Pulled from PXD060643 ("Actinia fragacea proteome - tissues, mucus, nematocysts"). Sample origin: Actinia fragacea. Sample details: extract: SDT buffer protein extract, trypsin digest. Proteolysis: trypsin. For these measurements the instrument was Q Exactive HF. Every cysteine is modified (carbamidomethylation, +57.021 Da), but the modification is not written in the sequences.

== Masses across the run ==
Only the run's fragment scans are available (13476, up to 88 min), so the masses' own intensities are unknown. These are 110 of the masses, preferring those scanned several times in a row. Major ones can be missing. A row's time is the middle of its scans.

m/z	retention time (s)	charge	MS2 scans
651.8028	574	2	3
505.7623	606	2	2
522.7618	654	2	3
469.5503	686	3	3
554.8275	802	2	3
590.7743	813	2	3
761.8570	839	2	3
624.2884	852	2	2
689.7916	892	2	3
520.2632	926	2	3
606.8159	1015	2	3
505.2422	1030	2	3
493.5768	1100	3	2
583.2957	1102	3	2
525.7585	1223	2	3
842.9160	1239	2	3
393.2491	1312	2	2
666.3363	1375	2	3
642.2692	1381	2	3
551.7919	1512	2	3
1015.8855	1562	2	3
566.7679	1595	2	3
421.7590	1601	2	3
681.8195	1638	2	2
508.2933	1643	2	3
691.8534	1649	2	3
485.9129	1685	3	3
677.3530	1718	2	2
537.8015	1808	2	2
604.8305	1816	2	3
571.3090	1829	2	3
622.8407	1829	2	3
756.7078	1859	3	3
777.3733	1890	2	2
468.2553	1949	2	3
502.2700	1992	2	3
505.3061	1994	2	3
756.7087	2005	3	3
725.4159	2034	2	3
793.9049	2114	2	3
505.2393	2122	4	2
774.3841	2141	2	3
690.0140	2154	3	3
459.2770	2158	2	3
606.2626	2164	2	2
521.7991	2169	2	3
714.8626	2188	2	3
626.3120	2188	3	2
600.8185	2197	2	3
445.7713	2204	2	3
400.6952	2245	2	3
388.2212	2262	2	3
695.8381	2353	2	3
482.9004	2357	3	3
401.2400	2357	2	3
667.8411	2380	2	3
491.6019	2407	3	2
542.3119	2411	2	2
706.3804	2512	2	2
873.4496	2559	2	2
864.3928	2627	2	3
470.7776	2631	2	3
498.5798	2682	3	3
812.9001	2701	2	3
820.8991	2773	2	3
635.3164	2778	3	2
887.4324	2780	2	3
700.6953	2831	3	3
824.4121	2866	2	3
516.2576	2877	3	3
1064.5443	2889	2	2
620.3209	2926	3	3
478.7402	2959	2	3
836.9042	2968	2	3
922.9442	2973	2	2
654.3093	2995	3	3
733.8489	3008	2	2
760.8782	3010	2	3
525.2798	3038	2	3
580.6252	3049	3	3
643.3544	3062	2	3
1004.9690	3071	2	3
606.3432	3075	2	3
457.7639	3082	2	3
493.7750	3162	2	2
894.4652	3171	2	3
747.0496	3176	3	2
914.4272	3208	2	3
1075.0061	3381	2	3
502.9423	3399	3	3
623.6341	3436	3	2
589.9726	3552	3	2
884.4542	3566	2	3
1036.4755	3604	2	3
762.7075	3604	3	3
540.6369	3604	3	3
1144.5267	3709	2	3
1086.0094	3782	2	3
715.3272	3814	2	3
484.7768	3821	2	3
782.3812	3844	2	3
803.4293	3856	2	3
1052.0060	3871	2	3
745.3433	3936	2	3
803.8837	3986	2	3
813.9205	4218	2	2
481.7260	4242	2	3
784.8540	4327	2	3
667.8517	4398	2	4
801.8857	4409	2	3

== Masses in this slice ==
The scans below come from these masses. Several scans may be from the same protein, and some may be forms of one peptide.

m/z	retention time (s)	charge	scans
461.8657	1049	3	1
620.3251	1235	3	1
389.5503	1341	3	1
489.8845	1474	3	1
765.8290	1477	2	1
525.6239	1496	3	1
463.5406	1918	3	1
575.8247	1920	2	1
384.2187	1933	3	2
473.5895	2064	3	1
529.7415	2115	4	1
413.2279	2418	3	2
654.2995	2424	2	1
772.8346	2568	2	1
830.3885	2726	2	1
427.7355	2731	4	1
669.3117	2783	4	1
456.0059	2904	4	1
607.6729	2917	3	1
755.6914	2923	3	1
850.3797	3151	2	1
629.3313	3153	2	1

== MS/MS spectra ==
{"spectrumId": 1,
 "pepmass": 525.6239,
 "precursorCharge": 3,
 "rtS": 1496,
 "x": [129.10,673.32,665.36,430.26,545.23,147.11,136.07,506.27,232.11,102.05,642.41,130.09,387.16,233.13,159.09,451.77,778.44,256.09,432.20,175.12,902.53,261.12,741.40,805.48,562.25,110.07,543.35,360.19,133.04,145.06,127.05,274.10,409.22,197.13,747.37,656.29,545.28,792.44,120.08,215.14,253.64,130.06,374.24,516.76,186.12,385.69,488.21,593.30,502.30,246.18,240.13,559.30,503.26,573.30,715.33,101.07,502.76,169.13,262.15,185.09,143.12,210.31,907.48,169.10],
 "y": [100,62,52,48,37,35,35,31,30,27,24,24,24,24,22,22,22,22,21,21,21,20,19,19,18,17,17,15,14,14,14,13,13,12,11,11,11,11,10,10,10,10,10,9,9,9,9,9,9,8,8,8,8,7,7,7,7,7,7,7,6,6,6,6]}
Ion assignments: y1-H2O 129.10, y1-NH3 130.09, Imm-Y 136.07, y1 147.11, y2 246.18, internal DTG-H2O 256.09, internal DTG 274.10, internal PYV 360.19, b7 2+ 385.69, b3 387.16, y4 430.26, y8 2+ 451.77, b4 488.21, b9 2+ 516.76, y5 543.35, b5 545.23, b10 2+ 573.30, y6 642.41, b6-NH3 656.29, b6 673.32, y7 805.48, y8 902.53
Ranked matches:
  RDDTGKPYVLPSVK [firm]
Protein: Aspartate aminotransferase, mitochondrial (LOC116288528, A0A6P8H6T5, Actinia tenebrosa)

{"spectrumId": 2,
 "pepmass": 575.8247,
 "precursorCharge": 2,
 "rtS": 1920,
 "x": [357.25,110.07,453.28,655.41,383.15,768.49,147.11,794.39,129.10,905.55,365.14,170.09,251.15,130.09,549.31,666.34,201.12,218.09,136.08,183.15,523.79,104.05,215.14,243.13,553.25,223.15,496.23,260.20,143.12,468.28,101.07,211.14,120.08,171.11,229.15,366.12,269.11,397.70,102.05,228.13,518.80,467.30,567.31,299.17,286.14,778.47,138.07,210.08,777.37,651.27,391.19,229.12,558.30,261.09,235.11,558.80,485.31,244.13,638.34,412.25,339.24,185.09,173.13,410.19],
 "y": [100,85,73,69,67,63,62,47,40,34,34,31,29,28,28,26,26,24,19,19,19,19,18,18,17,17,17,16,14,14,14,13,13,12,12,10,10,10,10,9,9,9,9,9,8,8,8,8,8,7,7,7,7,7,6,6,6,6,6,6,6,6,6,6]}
Ion assignments: Imm-Q 101.07, Imm-M 104.05, Imm-H 110.07, y1-H2O 129.10, y1-NH3 130.09, internal LG-CO 143.12, y1 147.11, internal LG 171.11, internal PL-CO 183.15, internal PL 211.14, a2 218.09, internal HL-CO 223.15, internal HL 251.15, y2 260.20, internal MH 269.11, internal GIQ 299.17, y3-H2O 339.24, y3 357.25, b3-H2O 365.14, b3-NH3 366.12, b3 383.15, b7 2+ 397.70, internal LGIQ 412.25, y8 2+ 453.28, y4-H2O 467.30, y4-NH3 468.28, y4 485.31, b4 496.23, y9 2+ 518.80, b5 553.25, parent-NH3 2+ 567.31, a6 638.34, y6 655.41, b6 666.34, y7 768.49, b7-NH3 777.37, b7 794.39, y8 905.55
Ranked matches:
  NMHLGIQPLK [firm]
Protein: beta-N-acetylhexosaminidase (LOC116300351, A0A6P8IF06, Actinia tenebrosa)

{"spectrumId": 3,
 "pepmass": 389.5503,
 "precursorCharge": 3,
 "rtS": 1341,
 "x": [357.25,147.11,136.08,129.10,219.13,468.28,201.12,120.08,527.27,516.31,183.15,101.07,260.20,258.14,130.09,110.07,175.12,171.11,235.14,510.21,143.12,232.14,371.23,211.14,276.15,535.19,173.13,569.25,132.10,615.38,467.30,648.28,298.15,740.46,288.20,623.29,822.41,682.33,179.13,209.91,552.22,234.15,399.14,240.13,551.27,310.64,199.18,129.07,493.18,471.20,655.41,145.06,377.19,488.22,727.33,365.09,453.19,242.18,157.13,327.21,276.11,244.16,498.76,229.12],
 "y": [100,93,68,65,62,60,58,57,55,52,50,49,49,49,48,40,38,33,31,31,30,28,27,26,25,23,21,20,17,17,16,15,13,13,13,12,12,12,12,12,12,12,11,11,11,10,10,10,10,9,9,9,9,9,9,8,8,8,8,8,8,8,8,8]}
Against scan 2, this peptide measures about 15.99 Da heavier. Shared peaks include that scan's y1, y2, y3 and y6. Moved by the same mass: scan 2's b3 to 399.14, b5 to 569.25, b6 to 682.33.
Ion assignments: Imm-Q 101.07, Imm-H 110.07, y1-H2O 129.10, y1-NH3 130.09, y1 147.11, y3 2+ 179.13, y2-H2O 242.18, y2 260.20, y3 357.25, b3 399.14, y4-H2O 467.30, y4-NH3 468.28, b5-NH3 552.22, b5 569.25, y6 655.41, b6 682.33
Ranked matches:
  NM(+15.99)HLGIQPLK [firm]
Protein: beta-N-acetylhexosaminidase (LOC116300351, A0A6P8IF06, Actinia tenebrosa)

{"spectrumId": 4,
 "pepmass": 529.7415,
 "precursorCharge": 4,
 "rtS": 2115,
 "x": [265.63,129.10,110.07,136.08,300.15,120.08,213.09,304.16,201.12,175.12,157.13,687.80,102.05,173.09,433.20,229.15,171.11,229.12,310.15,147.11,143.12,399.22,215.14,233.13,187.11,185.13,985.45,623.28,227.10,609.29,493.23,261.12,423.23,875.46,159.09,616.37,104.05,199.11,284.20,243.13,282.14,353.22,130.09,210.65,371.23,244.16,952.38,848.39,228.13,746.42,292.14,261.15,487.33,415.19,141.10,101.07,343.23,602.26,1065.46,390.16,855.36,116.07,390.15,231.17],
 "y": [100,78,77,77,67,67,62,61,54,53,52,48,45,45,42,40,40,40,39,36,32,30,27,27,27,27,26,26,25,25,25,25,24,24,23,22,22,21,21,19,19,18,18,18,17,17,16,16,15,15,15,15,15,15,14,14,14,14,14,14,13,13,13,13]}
Ion assignments: Imm-E 102.05, Imm-H 110.07, Imm-F 120.08, Imm-Y 136.08, b2 173.09, y1 175.12, y4 2+ 265.63, b3-H2O 292.14, y2 304.16, b3 310.15, internal PYE 390.16, y3-H2O 415.19, b4 423.23, y3 433.20, b8 2+ 493.23, b10 2+ 623.28, b11 2+ 687.80, b7 848.39, b8 985.45
Ranked matches:
  ATHLYFDHPYEPDPEER [firm]
Protein: beta-N-acetylhexosaminidase (LOC116300351, A0A6P8IF06, Actinia tenebrosa)

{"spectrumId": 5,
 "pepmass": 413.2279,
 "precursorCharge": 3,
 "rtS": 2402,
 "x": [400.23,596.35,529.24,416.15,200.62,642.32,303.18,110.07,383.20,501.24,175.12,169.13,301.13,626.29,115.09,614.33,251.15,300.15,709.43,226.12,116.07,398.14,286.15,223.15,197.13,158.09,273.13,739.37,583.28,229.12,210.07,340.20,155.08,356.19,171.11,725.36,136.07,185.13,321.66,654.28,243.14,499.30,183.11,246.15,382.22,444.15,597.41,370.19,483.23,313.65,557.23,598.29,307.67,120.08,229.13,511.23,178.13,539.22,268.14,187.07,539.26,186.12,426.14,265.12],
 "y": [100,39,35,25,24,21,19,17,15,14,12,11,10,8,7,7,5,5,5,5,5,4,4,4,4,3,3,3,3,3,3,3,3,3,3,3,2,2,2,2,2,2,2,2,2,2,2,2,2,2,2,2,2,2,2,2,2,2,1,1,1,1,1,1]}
Ion assignments: Imm-H 110.07, Imm-Y 136.07, internal PG 155.08, y1-NH3 158.09, internal PV-CO 169.13, y1 175.12, internal PV 197.13, y4 2+ 200.62, internal HI-CO 223.15, internal PGA 226.12, b2 229.12, y2-NH3 229.13, y2 246.15, internal HI 251.15, b4 2+ 265.12, internal YH-CO 273.13, y3-NH3 286.15, internal YH 301.13, y3 303.18, b5 2+ 321.66, b6 2+ 370.19, y4-H2O 382.22, y4-NH3 383.20, y4 400.23, internal DYH 416.15, y5 499.30, a4 501.24, b4-H2O 511.23, b4 529.24, y6 596.35, a5 614.33, b5 642.32, y7 709.43, b6 739.37
Ranked matches:
  IDYHIPVPGAR [firm]
Protein: beta-N-acetylhexosaminidase (LOC116300351, A0A6P8IF06, Actinia tenebrosa)

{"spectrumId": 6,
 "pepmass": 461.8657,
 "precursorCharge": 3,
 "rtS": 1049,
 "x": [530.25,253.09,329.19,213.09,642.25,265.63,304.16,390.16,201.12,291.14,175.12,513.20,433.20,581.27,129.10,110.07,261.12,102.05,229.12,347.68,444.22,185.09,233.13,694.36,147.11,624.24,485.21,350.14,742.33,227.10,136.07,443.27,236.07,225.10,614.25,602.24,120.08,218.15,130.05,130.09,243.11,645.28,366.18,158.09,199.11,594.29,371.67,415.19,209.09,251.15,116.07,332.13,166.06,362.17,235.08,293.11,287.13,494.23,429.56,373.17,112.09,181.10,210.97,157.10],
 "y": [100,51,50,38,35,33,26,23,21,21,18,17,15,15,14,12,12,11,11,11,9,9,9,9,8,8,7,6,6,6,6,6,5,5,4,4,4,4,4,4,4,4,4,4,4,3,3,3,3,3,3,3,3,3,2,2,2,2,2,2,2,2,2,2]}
Against scan 4, this peptide measures about 732.36 Da lighter. Shared peaks include scan 4's y1, y2, y3 and y4 2+. Shifted by that mass: that scan's b8 to 253.09 (b2 here).
Ion assignments: Imm-E 102.05, Imm-H 110.07, Imm-R-NH3 112.09, Imm-Y 136.07, y1-NH3 158.09, y1 175.12, internal PD-CO 185.09, internal EP-CO 199.11, internal EP-H2O 209.09, internal PD 213.09, a2 225.10, internal EP 227.10, internal PY-CO 233.13, b2-H2O 235.08, b2 253.09, internal PY 261.12, y4 2+ 265.63, y2-NH3 287.13, internal YE 293.11, y2 304.16, b3-H2O 332.13, b3 350.14, y6 2+ 371.67, internal PYE 390.16, y3-H2O 415.19, y3 433.20, a4 485.21, b4 513.20, y4 530.25, internal PYEPD 602.24, a5 614.25, b5-H2O 624.24, b5 642.25, y5 645.28, y6 742.33
Ranked matches:
  DHPYEPDPEER [firm]
Protein: beta-N-acetylhexosaminidase (LOC116300351, A0A6P8IF06, Actinia tenebrosa)

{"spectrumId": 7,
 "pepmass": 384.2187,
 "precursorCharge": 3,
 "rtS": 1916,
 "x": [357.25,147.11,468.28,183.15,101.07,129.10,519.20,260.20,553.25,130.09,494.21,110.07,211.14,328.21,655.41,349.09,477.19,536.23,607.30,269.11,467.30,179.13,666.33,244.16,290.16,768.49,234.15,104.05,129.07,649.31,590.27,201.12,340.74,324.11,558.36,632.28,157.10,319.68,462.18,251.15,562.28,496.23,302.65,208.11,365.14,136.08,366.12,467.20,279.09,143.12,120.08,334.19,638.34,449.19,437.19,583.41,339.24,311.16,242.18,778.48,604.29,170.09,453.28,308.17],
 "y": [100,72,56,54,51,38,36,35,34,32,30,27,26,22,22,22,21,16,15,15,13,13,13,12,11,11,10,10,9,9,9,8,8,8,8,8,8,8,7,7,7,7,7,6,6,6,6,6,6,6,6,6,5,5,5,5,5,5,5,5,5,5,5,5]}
The same neutral mass as scan 2, at another charge and at about the same time. Recurring here: scan 2's b5, b6, y1, y2, y3, y6, y7 and y8 2+.
Ion assignments: Imm-Q 101.07, Imm-M 104.05, Imm-H 110.07, y1-H2O 129.10, y1-NH3 130.09, y1 147.11, y3 2+ 179.13, internal PL-CO 183.15, internal PL 211.14, y2-H2O 242.18, internal HL 251.15, y2 260.20, internal MH 269.11, internal HLG 308.17, y6 2+ 328.21, y3-H2O 339.24, y3 357.25, b3-H2O 365.14, b3-NH3 366.12, y8 2+ 453.28, y4-H2O 467.30, y4-NH3 468.28, b4 496.23, b5-NH3 536.23, b5 553.25, a6 638.34, b6-NH3 649.31, y6 655.41, b6 666.33, y7 768.49
Ranked matches:
  NMHLGIQPLK [firm]
Protein: beta-N-acetylhexosaminidase (LOC116300351, A0A6P8IF06, Actinia tenebrosa)

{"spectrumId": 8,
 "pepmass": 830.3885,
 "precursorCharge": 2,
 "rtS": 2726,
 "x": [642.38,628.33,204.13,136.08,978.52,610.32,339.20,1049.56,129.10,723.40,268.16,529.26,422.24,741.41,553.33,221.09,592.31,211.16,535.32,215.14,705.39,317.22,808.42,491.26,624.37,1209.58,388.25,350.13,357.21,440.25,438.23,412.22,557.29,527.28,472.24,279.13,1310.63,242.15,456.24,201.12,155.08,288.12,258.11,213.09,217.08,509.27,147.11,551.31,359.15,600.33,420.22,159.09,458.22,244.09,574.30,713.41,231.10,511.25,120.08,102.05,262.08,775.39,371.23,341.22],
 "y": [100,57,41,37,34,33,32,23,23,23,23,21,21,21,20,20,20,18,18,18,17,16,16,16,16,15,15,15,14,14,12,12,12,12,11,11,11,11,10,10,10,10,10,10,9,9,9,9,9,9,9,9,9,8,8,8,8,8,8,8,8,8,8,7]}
Ion assignments: Imm-E 102.05, y1-H2O 129.10, Imm-Y 136.08, y1 147.11, y2 204.13, b2 221.09, internal AGL 242.15, internal GET 288.12, y3 317.22, b3 350.13, y4-NH3 371.23, y4 388.25, y5 551.31, y7 808.42, y9 978.52, y10 1049.56, y11 1209.58, y12 1310.63
Ranked matches:
  YGETCAGLEQYAIGK [firm]
Protein: T-complex protein 1 subunit theta (LOC116290694, A0A6P8HB09, Actinia tenebrosa)

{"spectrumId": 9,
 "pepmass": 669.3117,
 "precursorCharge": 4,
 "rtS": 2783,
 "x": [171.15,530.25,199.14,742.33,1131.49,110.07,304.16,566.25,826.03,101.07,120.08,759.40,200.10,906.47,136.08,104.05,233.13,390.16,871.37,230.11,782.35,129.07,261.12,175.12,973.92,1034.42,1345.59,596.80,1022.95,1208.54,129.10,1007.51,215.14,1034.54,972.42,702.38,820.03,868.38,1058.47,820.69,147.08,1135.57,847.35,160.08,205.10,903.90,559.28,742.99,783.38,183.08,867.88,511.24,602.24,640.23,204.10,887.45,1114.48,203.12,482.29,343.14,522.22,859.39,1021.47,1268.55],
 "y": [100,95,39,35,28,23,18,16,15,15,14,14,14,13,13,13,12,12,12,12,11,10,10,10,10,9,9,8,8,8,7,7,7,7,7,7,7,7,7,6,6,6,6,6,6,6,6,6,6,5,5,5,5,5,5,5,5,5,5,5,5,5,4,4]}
Relative to scan 6, this peptide measures about 1290.64 Da heavier. Recurring here: scan 6's y1, y2, y4 and y6.
Ion assignments: Imm-Q 101.07, Imm-M 104.05, Imm-H 110.07, Imm-F 120.08, Imm-Y 136.08, a2 171.15, y1 175.12, b2 199.14, internal QA 200.10, internal TQ 230.11, internal PY-CO 233.13, internal PY 261.12, y2 304.16, internal PYE 390.16, y4 530.25, b5 559.28, y9 2+ 566.25, internal PYEPD 602.24, y6 742.33, y19 3+ 782.35, y20 3+ 826.03, y13 2+ 847.35, y7 871.37, y14 2+ 903.90, y15 2+ 972.42, y16 2+ 1022.95, y17 2+ 1058.47, y9 1131.49, y10 1268.55
Ranked matches:
  VVMTQATHLYFDHPYEPDPEER [firm]
Protein: beta-N-acetylhexosaminidase (LOC116300351, A0A6P8IF06, Actinia tenebrosa)

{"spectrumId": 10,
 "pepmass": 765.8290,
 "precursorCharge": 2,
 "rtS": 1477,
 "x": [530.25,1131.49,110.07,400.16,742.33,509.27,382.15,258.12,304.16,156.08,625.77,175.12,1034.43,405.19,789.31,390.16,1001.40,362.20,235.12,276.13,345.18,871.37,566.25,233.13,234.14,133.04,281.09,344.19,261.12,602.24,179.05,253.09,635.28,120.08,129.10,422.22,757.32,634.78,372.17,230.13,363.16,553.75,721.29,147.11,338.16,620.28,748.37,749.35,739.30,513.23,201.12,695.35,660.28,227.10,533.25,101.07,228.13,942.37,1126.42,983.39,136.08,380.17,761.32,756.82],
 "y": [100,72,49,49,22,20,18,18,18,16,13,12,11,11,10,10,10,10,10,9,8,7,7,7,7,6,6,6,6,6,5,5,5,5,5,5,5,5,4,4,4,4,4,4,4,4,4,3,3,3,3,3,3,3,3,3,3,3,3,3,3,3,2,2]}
Compared with scan 6, this peptide measures about 147.07 Da heavier. Shared peaks include that scan's y1, y2, y4 and y6. Shifted by that mass: scan 6's b2 to 400.16 (b3 here), b4 to 660.28 (b5 here), b5 to 789.31 (b6 here).
Ion assignments: Imm-H 110.07, Imm-F 120.08, Imm-Y 136.08, y1 175.12, internal EP 227.10, internal PY-CO 233.13, internal HP 235.12, internal DH 253.09, internal PY 261.12, y2 304.16, a3 372.17, b3-H2O 382.15, internal PYE 390.16, b3 400.16, y4-NH3 513.23, y4 530.25, y9 2+ 566.25, internal PYEPD 602.24, y10-H2O 2+ 625.77, y10 2+ 634.78, y10 2+ iso1 635.28, b5 660.28, y6 742.33, parent-H2O 2+ 756.82, a6 761.32, b6 789.31, y7 871.37, b8-H2O 983.39, b8 1001.40, y8 1034.43, y9 1131.49
Ranked matches:
  FDHPYEPDPEER [firm]
Protein: beta-N-acetylhexosaminidase (LOC116300351, A0A6P8IF06, Actinia tenebrosa)

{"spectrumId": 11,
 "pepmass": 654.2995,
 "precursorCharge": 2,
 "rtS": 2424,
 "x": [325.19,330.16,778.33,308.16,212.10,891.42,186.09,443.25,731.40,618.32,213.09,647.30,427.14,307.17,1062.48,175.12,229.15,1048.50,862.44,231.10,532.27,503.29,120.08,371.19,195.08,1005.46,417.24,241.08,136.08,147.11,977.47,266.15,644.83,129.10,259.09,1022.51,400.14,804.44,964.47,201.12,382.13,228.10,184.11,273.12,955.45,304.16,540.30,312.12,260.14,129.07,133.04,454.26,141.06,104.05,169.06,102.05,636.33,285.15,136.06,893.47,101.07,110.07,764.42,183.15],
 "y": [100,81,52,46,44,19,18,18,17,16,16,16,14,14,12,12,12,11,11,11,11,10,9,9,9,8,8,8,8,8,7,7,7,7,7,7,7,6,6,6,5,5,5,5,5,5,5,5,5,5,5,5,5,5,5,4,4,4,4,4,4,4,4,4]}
Ion assignments: Imm-E 102.05, Imm-M 104.05, y1 175.12, b3-H2O 228.10, y2 304.16, b5-NH3 400.14, y3 417.24, y4 532.27, y5 647.30, y6 778.33, y7 891.42, y8 1005.46, y9 1062.48
Ranked matches:
  GSTGNIMDDIER [firm]
Protein: T-complex protein 1 subunit theta (LOC116290694, A0A6P8HB09, Actinia tenebrosa)

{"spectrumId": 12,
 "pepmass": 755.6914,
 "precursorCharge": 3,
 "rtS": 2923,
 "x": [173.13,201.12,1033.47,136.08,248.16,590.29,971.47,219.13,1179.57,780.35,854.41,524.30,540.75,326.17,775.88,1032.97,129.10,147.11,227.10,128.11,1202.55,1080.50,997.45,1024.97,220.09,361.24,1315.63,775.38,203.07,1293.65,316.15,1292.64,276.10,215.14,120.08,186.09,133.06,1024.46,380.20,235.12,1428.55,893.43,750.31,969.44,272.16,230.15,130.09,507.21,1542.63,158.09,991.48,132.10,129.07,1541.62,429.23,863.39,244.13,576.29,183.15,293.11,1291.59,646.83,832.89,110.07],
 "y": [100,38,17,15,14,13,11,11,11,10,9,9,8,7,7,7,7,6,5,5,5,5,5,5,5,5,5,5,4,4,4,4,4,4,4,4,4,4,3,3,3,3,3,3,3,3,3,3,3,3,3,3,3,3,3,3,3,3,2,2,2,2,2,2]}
Ion assignments: Imm-H 110.07, internal AG 129.07, y1-H2O 129.10, y1-NH3 130.09, Imm-Y 136.08, y1 147.11, a2 173.13, internal AGG 186.09, b2 201.12, internal IT 215.14, y2-H2O 230.15, internal PH 235.12, y2 248.16, b3 272.16, y3 361.24, y4 524.30, y13 2+ 775.38, y13 2+ iso1 775.88, y18 2+ 997.45, y19-NH3 2+ 1024.46, y19-NH3 2+ iso1 1024.97, y19 2+ 1032.97, y20-H2O 2+ 1080.50, y10 1202.55, y11 1315.63
Ranked matches:
  SIAGGTDNPHIDDDYGIYITK [good]
Protein: Disks large homolog 1-like isoform X1 (LOC116289964, A0A6P8HAY6, Actinia tenebrosa)

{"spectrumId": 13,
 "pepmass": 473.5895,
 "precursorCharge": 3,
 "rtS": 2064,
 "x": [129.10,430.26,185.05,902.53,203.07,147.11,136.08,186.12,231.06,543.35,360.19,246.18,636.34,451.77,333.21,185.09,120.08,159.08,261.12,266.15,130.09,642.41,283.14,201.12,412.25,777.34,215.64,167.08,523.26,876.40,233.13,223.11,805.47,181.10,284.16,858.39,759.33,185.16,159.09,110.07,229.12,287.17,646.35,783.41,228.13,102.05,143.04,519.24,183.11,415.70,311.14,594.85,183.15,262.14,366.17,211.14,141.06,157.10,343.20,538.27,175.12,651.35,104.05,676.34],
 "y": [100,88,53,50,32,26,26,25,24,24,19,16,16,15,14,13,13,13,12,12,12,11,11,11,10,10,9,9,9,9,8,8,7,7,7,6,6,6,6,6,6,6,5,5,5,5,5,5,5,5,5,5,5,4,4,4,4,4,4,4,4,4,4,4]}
Compared with scan 1, the neutral mass is about 156.10 Da lighter. The peaks in common include scan 1's y1, y2, y4, y5, y6, y7, y8 and y8 2+. Shifted by that mass: that scan's b3 to 231.06 (b2 here).
Ion assignments: y1-H2O 129.10, y1-NH3 130.09, Imm-Y 136.08, internal TG-H2O 141.06, y1 147.11, internal PS-CO 157.10, internal TG 159.08, internal PS-H2O 167.08, internal LP-CO 183.15, internal PS 185.09, internal GK 186.12, a2 203.07, internal LP 211.14, y4 2+ 215.64, b2 231.06, internal PY-CO 233.13, y2 246.18, internal PY 261.12, internal PSV-H2O 266.15, internal PSV 284.16, internal TGK 287.17, y3 333.21, internal PYV 360.19, y4-H2O 412.25, y4 430.26, y8 2+ 451.77, y5 543.35, y11 2+ 594.85, y6 642.41, b7-H2O 759.33, b7 777.34, y7 805.47, b8-H2O 858.39, b8 876.40, y8 902.53
Ranked matches:
  DDTGKPYVLPSVK [firm]
Protein: Aspartate aminotransferase, mitochondrial (LOC116288528, A0A6P8H6T5, Actinia tenebrosa)

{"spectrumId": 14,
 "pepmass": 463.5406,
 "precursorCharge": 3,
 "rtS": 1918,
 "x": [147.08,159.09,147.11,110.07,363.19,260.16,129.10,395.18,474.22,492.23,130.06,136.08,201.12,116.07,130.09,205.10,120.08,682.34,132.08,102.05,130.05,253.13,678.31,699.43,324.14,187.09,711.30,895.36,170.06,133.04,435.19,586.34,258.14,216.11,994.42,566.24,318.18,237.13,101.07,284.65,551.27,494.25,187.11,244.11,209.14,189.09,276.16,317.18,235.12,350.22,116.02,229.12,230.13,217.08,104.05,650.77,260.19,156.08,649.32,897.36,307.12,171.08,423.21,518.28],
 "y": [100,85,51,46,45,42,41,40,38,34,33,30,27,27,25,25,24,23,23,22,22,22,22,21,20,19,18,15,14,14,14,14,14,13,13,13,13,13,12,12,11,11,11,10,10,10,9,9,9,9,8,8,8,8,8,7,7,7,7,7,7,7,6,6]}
Ion assignments: Imm-E 102.05, Imm-H 110.07, y1-H2O 129.10, y1-NH3 130.09, Imm-C(cam) 133.04, y1 147.11, Imm-W 159.09, b3-H2O 2+ 189.09, a2 230.13, y2-H2O 258.14, y2 276.16, y3 363.19, b3 395.18, internal WHV 423.21, y4-H2O 474.22, y4 492.23, b4 494.25, b5 551.27, y9 2+ 566.24, y10-NH3 2+ 650.77, y5 678.31, b6 711.30, y7 895.36, y8 994.42
Ranked matches:
  AWHVGCWESEK [firm]
Protein: beta-N-acetylhexosaminidase (LOC116300351, A0A6P8IF06, Actinia tenebrosa)

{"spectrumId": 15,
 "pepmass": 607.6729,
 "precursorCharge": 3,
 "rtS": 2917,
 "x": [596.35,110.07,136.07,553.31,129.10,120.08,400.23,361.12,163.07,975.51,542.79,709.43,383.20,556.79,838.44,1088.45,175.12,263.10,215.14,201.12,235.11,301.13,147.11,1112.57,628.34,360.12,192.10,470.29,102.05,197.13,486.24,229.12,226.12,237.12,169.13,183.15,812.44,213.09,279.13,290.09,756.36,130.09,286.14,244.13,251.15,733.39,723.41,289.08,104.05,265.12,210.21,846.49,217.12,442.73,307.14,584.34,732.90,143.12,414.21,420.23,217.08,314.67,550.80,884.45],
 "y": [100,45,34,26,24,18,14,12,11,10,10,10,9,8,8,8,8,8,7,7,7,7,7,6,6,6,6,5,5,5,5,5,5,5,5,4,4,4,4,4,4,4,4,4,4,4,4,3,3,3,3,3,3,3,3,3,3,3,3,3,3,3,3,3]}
Against scan 5, this peptide measures about 583.34 Da heavier. Recurring here: that scan's b2, y1, y4, y6 and y7. Moved by the same mass, divided by the ion's charge: that scan's b4 to 1112.57 (b9 here), b4 2+ to 556.79 (b9 2+ here).
Ion assignments: Imm-H 110.07, Imm-Y 136.07, internal PV-CO 169.13, y1 175.12, internal PV 197.13, a2 201.12, internal PGA 226.12, b2 229.12, internal DK 244.13, internal HI 251.15, internal YH 301.13, y4-NH3 383.20, y4 400.23, internal YHI 414.21, b4 470.29, b9 2+ 556.79, b5 584.34, y6 596.35, y7 709.43, y13 2+ 732.90, y13 2+ iso1 733.39, b7 812.44, y8 846.49, b8 975.51, b9 1112.57
Ranked matches:
  LDKLNIDYHIPVPGAR [firm]
Protein: beta-N-acetylhexosaminidase (LOC116300351, A0A6P8IF06, Actinia tenebrosa)

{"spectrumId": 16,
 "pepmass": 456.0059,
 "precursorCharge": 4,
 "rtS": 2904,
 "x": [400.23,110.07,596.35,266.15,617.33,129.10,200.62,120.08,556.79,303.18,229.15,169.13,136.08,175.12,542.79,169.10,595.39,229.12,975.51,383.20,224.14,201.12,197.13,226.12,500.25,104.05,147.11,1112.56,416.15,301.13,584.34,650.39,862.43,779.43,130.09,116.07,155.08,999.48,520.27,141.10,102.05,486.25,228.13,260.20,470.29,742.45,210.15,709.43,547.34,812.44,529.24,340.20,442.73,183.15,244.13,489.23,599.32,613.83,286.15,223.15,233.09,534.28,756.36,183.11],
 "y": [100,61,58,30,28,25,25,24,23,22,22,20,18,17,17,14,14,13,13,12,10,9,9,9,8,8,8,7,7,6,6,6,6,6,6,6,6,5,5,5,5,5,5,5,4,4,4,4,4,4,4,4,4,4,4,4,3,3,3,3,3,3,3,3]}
The same neutral mass as scan 15, in a different charge state and at about the same time. Recurring here: that scan's b7, b8, b9, b9 2+, y1, y4, y6 and y7.
Ion assignments: Imm-H 110.07, Imm-Y 136.08, internal PG 155.08, internal PV-CO 169.13, y1 175.12, internal PV 197.13, y4 2+ 200.62, a2 201.12, internal PGA 226.12, internal LN 228.13, b2 229.12, internal DK 244.13, y3-NH3 286.15, internal YH 301.13, y3 303.18, y4-NH3 383.20, y4 400.23, internal DYH 416.15, b4 470.29, internal IDYH 529.24, b9 2+ 556.79, b5 584.34, y6 596.35, y7 709.43, b7 812.44, b8 975.51, b9 1112.56
Ranked matches:
  LDKLNIDYHIPVPGAR [firm]
Protein: beta-N-acetylhexosaminidase (LOC116300351, A0A6P8IF06, Actinia tenebrosa)

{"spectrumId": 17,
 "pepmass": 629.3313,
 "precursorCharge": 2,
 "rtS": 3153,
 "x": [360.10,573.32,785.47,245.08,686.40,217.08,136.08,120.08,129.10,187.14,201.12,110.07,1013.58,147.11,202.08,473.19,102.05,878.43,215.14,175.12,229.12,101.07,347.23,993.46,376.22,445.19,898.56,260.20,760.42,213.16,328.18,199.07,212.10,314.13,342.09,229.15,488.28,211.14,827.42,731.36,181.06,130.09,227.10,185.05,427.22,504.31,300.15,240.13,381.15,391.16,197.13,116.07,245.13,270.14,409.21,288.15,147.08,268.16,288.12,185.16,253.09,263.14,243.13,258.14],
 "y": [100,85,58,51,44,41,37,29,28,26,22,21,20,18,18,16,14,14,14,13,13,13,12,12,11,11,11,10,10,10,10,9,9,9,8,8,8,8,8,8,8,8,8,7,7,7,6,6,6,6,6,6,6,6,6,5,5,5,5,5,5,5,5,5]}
Ion assignments: Imm-E 102.05, y1-H2O 129.10, y1-NH3 130.09, y1 147.11, internal IV-CO 185.16, internal SL 201.12, internal LP 211.14, internal IV 213.16, a2 217.08, internal PE 227.10, internal DI 229.12, b2 245.08, y2 260.20, internal PES 314.13, internal DIV 328.18, b3-H2O 342.09, y3 347.23, b3 360.10, internal LPES 427.22, a4 445.19, b4 473.19, y5 573.32, y6 686.40, y7 785.47, y8 898.56, y9 1013.58
Ranked matches:
  DEDIVLPESLK [firm]
Protein: Glutathione S-transferase kappa (LOC116291424, A0A6P8HHN1, Actinia tenebrosa)

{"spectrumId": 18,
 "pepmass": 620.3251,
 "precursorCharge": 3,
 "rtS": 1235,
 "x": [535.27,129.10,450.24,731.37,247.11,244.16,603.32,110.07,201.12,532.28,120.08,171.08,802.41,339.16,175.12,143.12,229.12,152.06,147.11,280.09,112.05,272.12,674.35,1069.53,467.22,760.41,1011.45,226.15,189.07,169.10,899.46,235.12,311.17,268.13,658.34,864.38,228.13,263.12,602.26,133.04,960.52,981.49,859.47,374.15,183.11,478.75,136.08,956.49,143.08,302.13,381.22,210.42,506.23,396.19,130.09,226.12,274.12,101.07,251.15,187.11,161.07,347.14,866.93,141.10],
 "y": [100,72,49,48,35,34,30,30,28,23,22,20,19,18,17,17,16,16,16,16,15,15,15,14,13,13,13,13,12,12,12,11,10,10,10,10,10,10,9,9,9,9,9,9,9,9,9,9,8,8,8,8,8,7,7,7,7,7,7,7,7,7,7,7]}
Ion assignments: no ion series assigned
Ranked matches: not identified

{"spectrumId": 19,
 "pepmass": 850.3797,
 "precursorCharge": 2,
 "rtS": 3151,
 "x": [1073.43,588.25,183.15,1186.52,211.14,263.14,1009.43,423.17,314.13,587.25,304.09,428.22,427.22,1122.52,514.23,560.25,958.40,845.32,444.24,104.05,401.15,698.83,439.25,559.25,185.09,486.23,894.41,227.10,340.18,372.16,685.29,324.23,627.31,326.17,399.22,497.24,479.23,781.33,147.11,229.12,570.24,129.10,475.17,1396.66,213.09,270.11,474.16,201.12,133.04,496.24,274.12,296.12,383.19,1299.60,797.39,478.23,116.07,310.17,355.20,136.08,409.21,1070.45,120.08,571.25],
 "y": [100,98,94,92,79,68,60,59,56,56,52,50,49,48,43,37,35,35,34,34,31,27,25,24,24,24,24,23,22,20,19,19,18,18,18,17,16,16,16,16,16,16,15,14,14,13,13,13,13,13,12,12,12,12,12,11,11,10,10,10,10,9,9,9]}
Ion assignments: Imm-M 104.05, y1-H2O 129.10, Imm-C(cam) 133.04, Imm-Y 136.08, y1 147.11, internal GDP 270.11, b3 304.09, y2 310.17, internal PII 324.23, internal DPI 326.17, internal GDPI 383.19, b4 401.15, internal DPII 439.25, a5 486.23, b5 514.23, y4 571.25, b6 627.31, y5 685.29, y11 2+ 698.83, y6-CH4SO 781.33, y6 845.32, y7-CH4SO 894.41, y7 958.40, y8-CH4SO 1009.43, y8 1073.43, y9-CH4SO 1122.52, y9 1186.52, y10 1299.60
Ranked matches:
  MGDPIIDLCNNM(+15.99)YK [firm]
Protein: beta-N-acetylhexosaminidase (LOC116300351, A0A6P8IF06, Actinia tenebrosa)

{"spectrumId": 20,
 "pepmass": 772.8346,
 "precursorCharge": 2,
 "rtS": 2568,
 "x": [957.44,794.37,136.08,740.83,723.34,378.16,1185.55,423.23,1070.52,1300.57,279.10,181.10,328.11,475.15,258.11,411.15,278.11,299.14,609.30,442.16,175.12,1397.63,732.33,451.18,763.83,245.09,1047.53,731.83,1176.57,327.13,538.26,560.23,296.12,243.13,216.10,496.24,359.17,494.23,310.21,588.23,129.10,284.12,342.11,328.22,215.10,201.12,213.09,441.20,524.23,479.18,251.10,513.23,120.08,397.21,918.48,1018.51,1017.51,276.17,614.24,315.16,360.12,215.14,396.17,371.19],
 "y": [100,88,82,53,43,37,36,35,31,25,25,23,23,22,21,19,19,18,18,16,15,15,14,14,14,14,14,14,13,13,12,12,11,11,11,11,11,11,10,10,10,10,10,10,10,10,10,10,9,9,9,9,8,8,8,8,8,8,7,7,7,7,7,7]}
Ion assignments: Imm-F 120.08, Imm-Y 136.08, y1 175.12, b2-CH4SO 181.10, internal PD 213.09, b2 245.09, y2 276.17, b3-CH4SO 296.12, internal PDD 328.11, b3-H2O 342.11, b3 360.12, b4-CH4SO 411.15, y3 423.23, internal PDDL 441.20, b4 475.15, b5-CH4SO 524.23, y4 538.26, a5 560.23, b5 588.23, y5 609.30, y6 723.34, parent-CH4SO 2+ 740.83, parent-H2O 2+ 763.83, y7 794.37, y8 957.44, y9 1070.52, y10 1185.55, y11 1300.57, y12 1397.63
Ranked matches:
  M(+15.99)PDDLYANADFTR [firm]
Protein: beta-N-acetylhexosaminidase (LOC116300351, A0A6P8IF06, Actinia tenebrosa)

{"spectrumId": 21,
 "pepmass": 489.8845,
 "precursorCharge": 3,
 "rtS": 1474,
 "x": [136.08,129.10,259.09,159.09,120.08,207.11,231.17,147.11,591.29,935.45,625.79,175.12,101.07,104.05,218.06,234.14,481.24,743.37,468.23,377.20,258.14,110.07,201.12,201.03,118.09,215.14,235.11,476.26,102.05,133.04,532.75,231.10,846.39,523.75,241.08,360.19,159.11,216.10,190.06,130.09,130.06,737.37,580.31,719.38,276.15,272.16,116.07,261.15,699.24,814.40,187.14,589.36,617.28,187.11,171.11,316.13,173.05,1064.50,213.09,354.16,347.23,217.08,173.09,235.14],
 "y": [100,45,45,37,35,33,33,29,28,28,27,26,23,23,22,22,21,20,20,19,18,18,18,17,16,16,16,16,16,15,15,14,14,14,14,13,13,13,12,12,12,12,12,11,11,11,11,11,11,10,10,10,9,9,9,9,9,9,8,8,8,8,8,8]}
Ion assignments: Imm-E 102.05, Imm-M 104.05, Imm-C(cam) 133.04, Imm-W 159.09, y1 175.12, a2 190.06, b2 218.06, y6 2+ 360.19, y3 377.20, y8 2+ 468.23, y4 476.26, y9-H2O 2+ 523.75, y9 2+ 532.75, y5 591.29, y10-NH3 2+ 617.28, y10 2+ 625.79, y6 719.38, y8 935.45, y9 1064.50
Ranked matches:
  GCWESEKDVAMR [firm]
Protein: beta-N-acetylhexosaminidase (LOC116300351, A0A6P8IF06, Actinia tenebrosa)

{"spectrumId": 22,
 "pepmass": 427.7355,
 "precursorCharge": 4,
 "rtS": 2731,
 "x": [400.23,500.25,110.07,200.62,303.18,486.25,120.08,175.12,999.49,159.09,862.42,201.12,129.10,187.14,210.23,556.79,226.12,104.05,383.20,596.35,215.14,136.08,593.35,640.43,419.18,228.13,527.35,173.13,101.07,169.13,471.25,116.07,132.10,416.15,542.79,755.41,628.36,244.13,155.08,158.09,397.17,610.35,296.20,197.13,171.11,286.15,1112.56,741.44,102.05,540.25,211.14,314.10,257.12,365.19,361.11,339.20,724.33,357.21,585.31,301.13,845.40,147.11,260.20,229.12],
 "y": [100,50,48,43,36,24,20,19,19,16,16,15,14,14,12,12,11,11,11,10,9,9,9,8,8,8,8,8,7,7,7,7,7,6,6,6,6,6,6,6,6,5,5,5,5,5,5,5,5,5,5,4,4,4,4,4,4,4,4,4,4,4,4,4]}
Against scan 16, this peptide measures about 113.08 Da lighter. The peaks in common include that scan's y1, y3, y4, y4 2+ and y6. Shifted by that mass, divided by the ion's charge: that scan's b4 to 357.21 (b3 here), b5 to 471.25 (b4 here), b8 to 862.42 (b7 here), b9 to 999.49 (b8 here), b9 2+ to 500.25 (b8 2+ here).
Ion assignments: Imm-H 110.07, Imm-Y 136.08, internal PG 155.08, y1-NH3 158.09, internal PV-CO 169.13, y1 175.12, internal PV 197.13, y4 2+ 200.62, internal ID-CO 201.12, internal IP 211.14, b2-H2O 226.12, internal LN 228.13, internal ID 229.12, b2 244.13, y3-NH3 286.15, internal YH 301.13, y3 303.18, b3-H2O 339.20, b3 357.21, y4-NH3 383.20, y4 400.23, internal DYH 416.15, b4 471.25, b8 2+ 500.25, b9 2+ 556.79, y6 596.35, b7-NH3 845.40, b7 862.42, b8 999.49, b9 1112.56
Ranked matches:
  DKLNIDYHIPVPGAR [firm]
Protein: beta-N-acetylhexosaminidase (LOC116300351, A0A6P8IF06, Actinia tenebrosa)

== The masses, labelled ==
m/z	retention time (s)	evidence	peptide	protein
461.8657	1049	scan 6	DHPYEPDPEER	beta-N-acetylhexosaminidase (A0A6P8IF06)
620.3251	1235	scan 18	unassigned	-
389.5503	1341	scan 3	NM(+15.99)HLGIQPLK	beta-N-acetylhexosaminidase (A0A6P8IF06)
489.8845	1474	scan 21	GCWESEKDVAMR	beta-N-acetylhexosaminidase (A0A6P8IF06)
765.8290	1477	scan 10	FDHPYEPDPEER	beta-N-acetylhexosaminidase (A0A6P8IF06)
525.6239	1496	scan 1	RDDTGKPYVLPSVK	Aspartate aminotransferase, mitochondrial (A0A6P8H6T5)
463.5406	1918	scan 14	AWHVGCWESEK	beta-N-acetylhexosaminidase (A0A6P8IF06)
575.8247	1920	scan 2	NMHLGIQPLK	beta-N-acetylhexosaminidase (A0A6P8IF06)
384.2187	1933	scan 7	NMHLGIQPLK	beta-N-acetylhexosaminidase (A0A6P8IF06)
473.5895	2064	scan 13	DDTGKPYVLPSVK	Aspartate aminotransferase, mitochondrial (A0A6P8H6T5)
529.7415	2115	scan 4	ATHLYFDHPYEPDPEER	beta-N-acetylhexosaminidase (A0A6P8IF06)
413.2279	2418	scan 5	IDYHIPVPGAR	beta-N-acetylhexosaminidase (A0A6P8IF06)
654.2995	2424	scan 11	GSTGNIMDDIER	T-complex protein 1 subunit theta (A0A6P8HB09)
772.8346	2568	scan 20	M(+15.99)PDDLYANADFTR	beta-N-acetylhexosaminidase (A0A6P8IF06)
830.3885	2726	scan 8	YGETCAGLEQYAIGK	T-complex protein 1 subunit theta (A0A6P8HB09)
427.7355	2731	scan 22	DKLNIDYHIPVPGAR	beta-N-acetylhexosaminidase (A0A6P8IF06)
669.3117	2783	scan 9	VVMTQATHLYFDHPYEPDPEER	beta-N-acetylhexosaminidase (A0A6P8IF06)
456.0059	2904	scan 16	LDKLNIDYHIPVPGAR	beta-N-acetylhexosaminidase (A0A6P8IF06)
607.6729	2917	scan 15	LDKLNIDYHIPVPGAR	beta-N-acetylhexosaminidase (A0A6P8IF06)
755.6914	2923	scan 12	SIAGGTDNPHIDDDYGIYITK	Disks large homolog 1-like isoform X1 (A0A6P8HAY6)
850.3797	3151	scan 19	MGDPIIDLCNNM(+15.99)YK	beta-N-acetylhexosaminidase (A0A6P8IF06)
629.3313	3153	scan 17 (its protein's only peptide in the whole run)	DEDIVLPESLK	Glutathione S-transferase kappa (A0A6P8HHN1) (rests on one peptide)

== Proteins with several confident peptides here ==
- Scans 1 and 13: 2 peptides of Aspartate aminotransferase, mitochondrial (LOC116288528, A0A6P8H6T5, Actinia tenebrosa). These scans cover residues 64-77 of its 281 residues.
- Scans 2, 3, 4, 5, 6, 7, 9, 10, 14, 15, 16, 19, 20, 21 and 22: 12 peptides of beta-N-acetylhexosaminidase (LOC116300351, A0A6P8IF06, Actinia tenebrosa). These scans cover residues 520-529, 640-661, 679-705, 750-765 and 788-803 of its 1791 residues.
- Scans 8 and 11: 2 peptides of T-complex protein 1 subunit theta (LOC116290694, A0A6P8HB09, Actinia tenebrosa). These scans cover residues 378-389 and 425-439 of its 543 residues.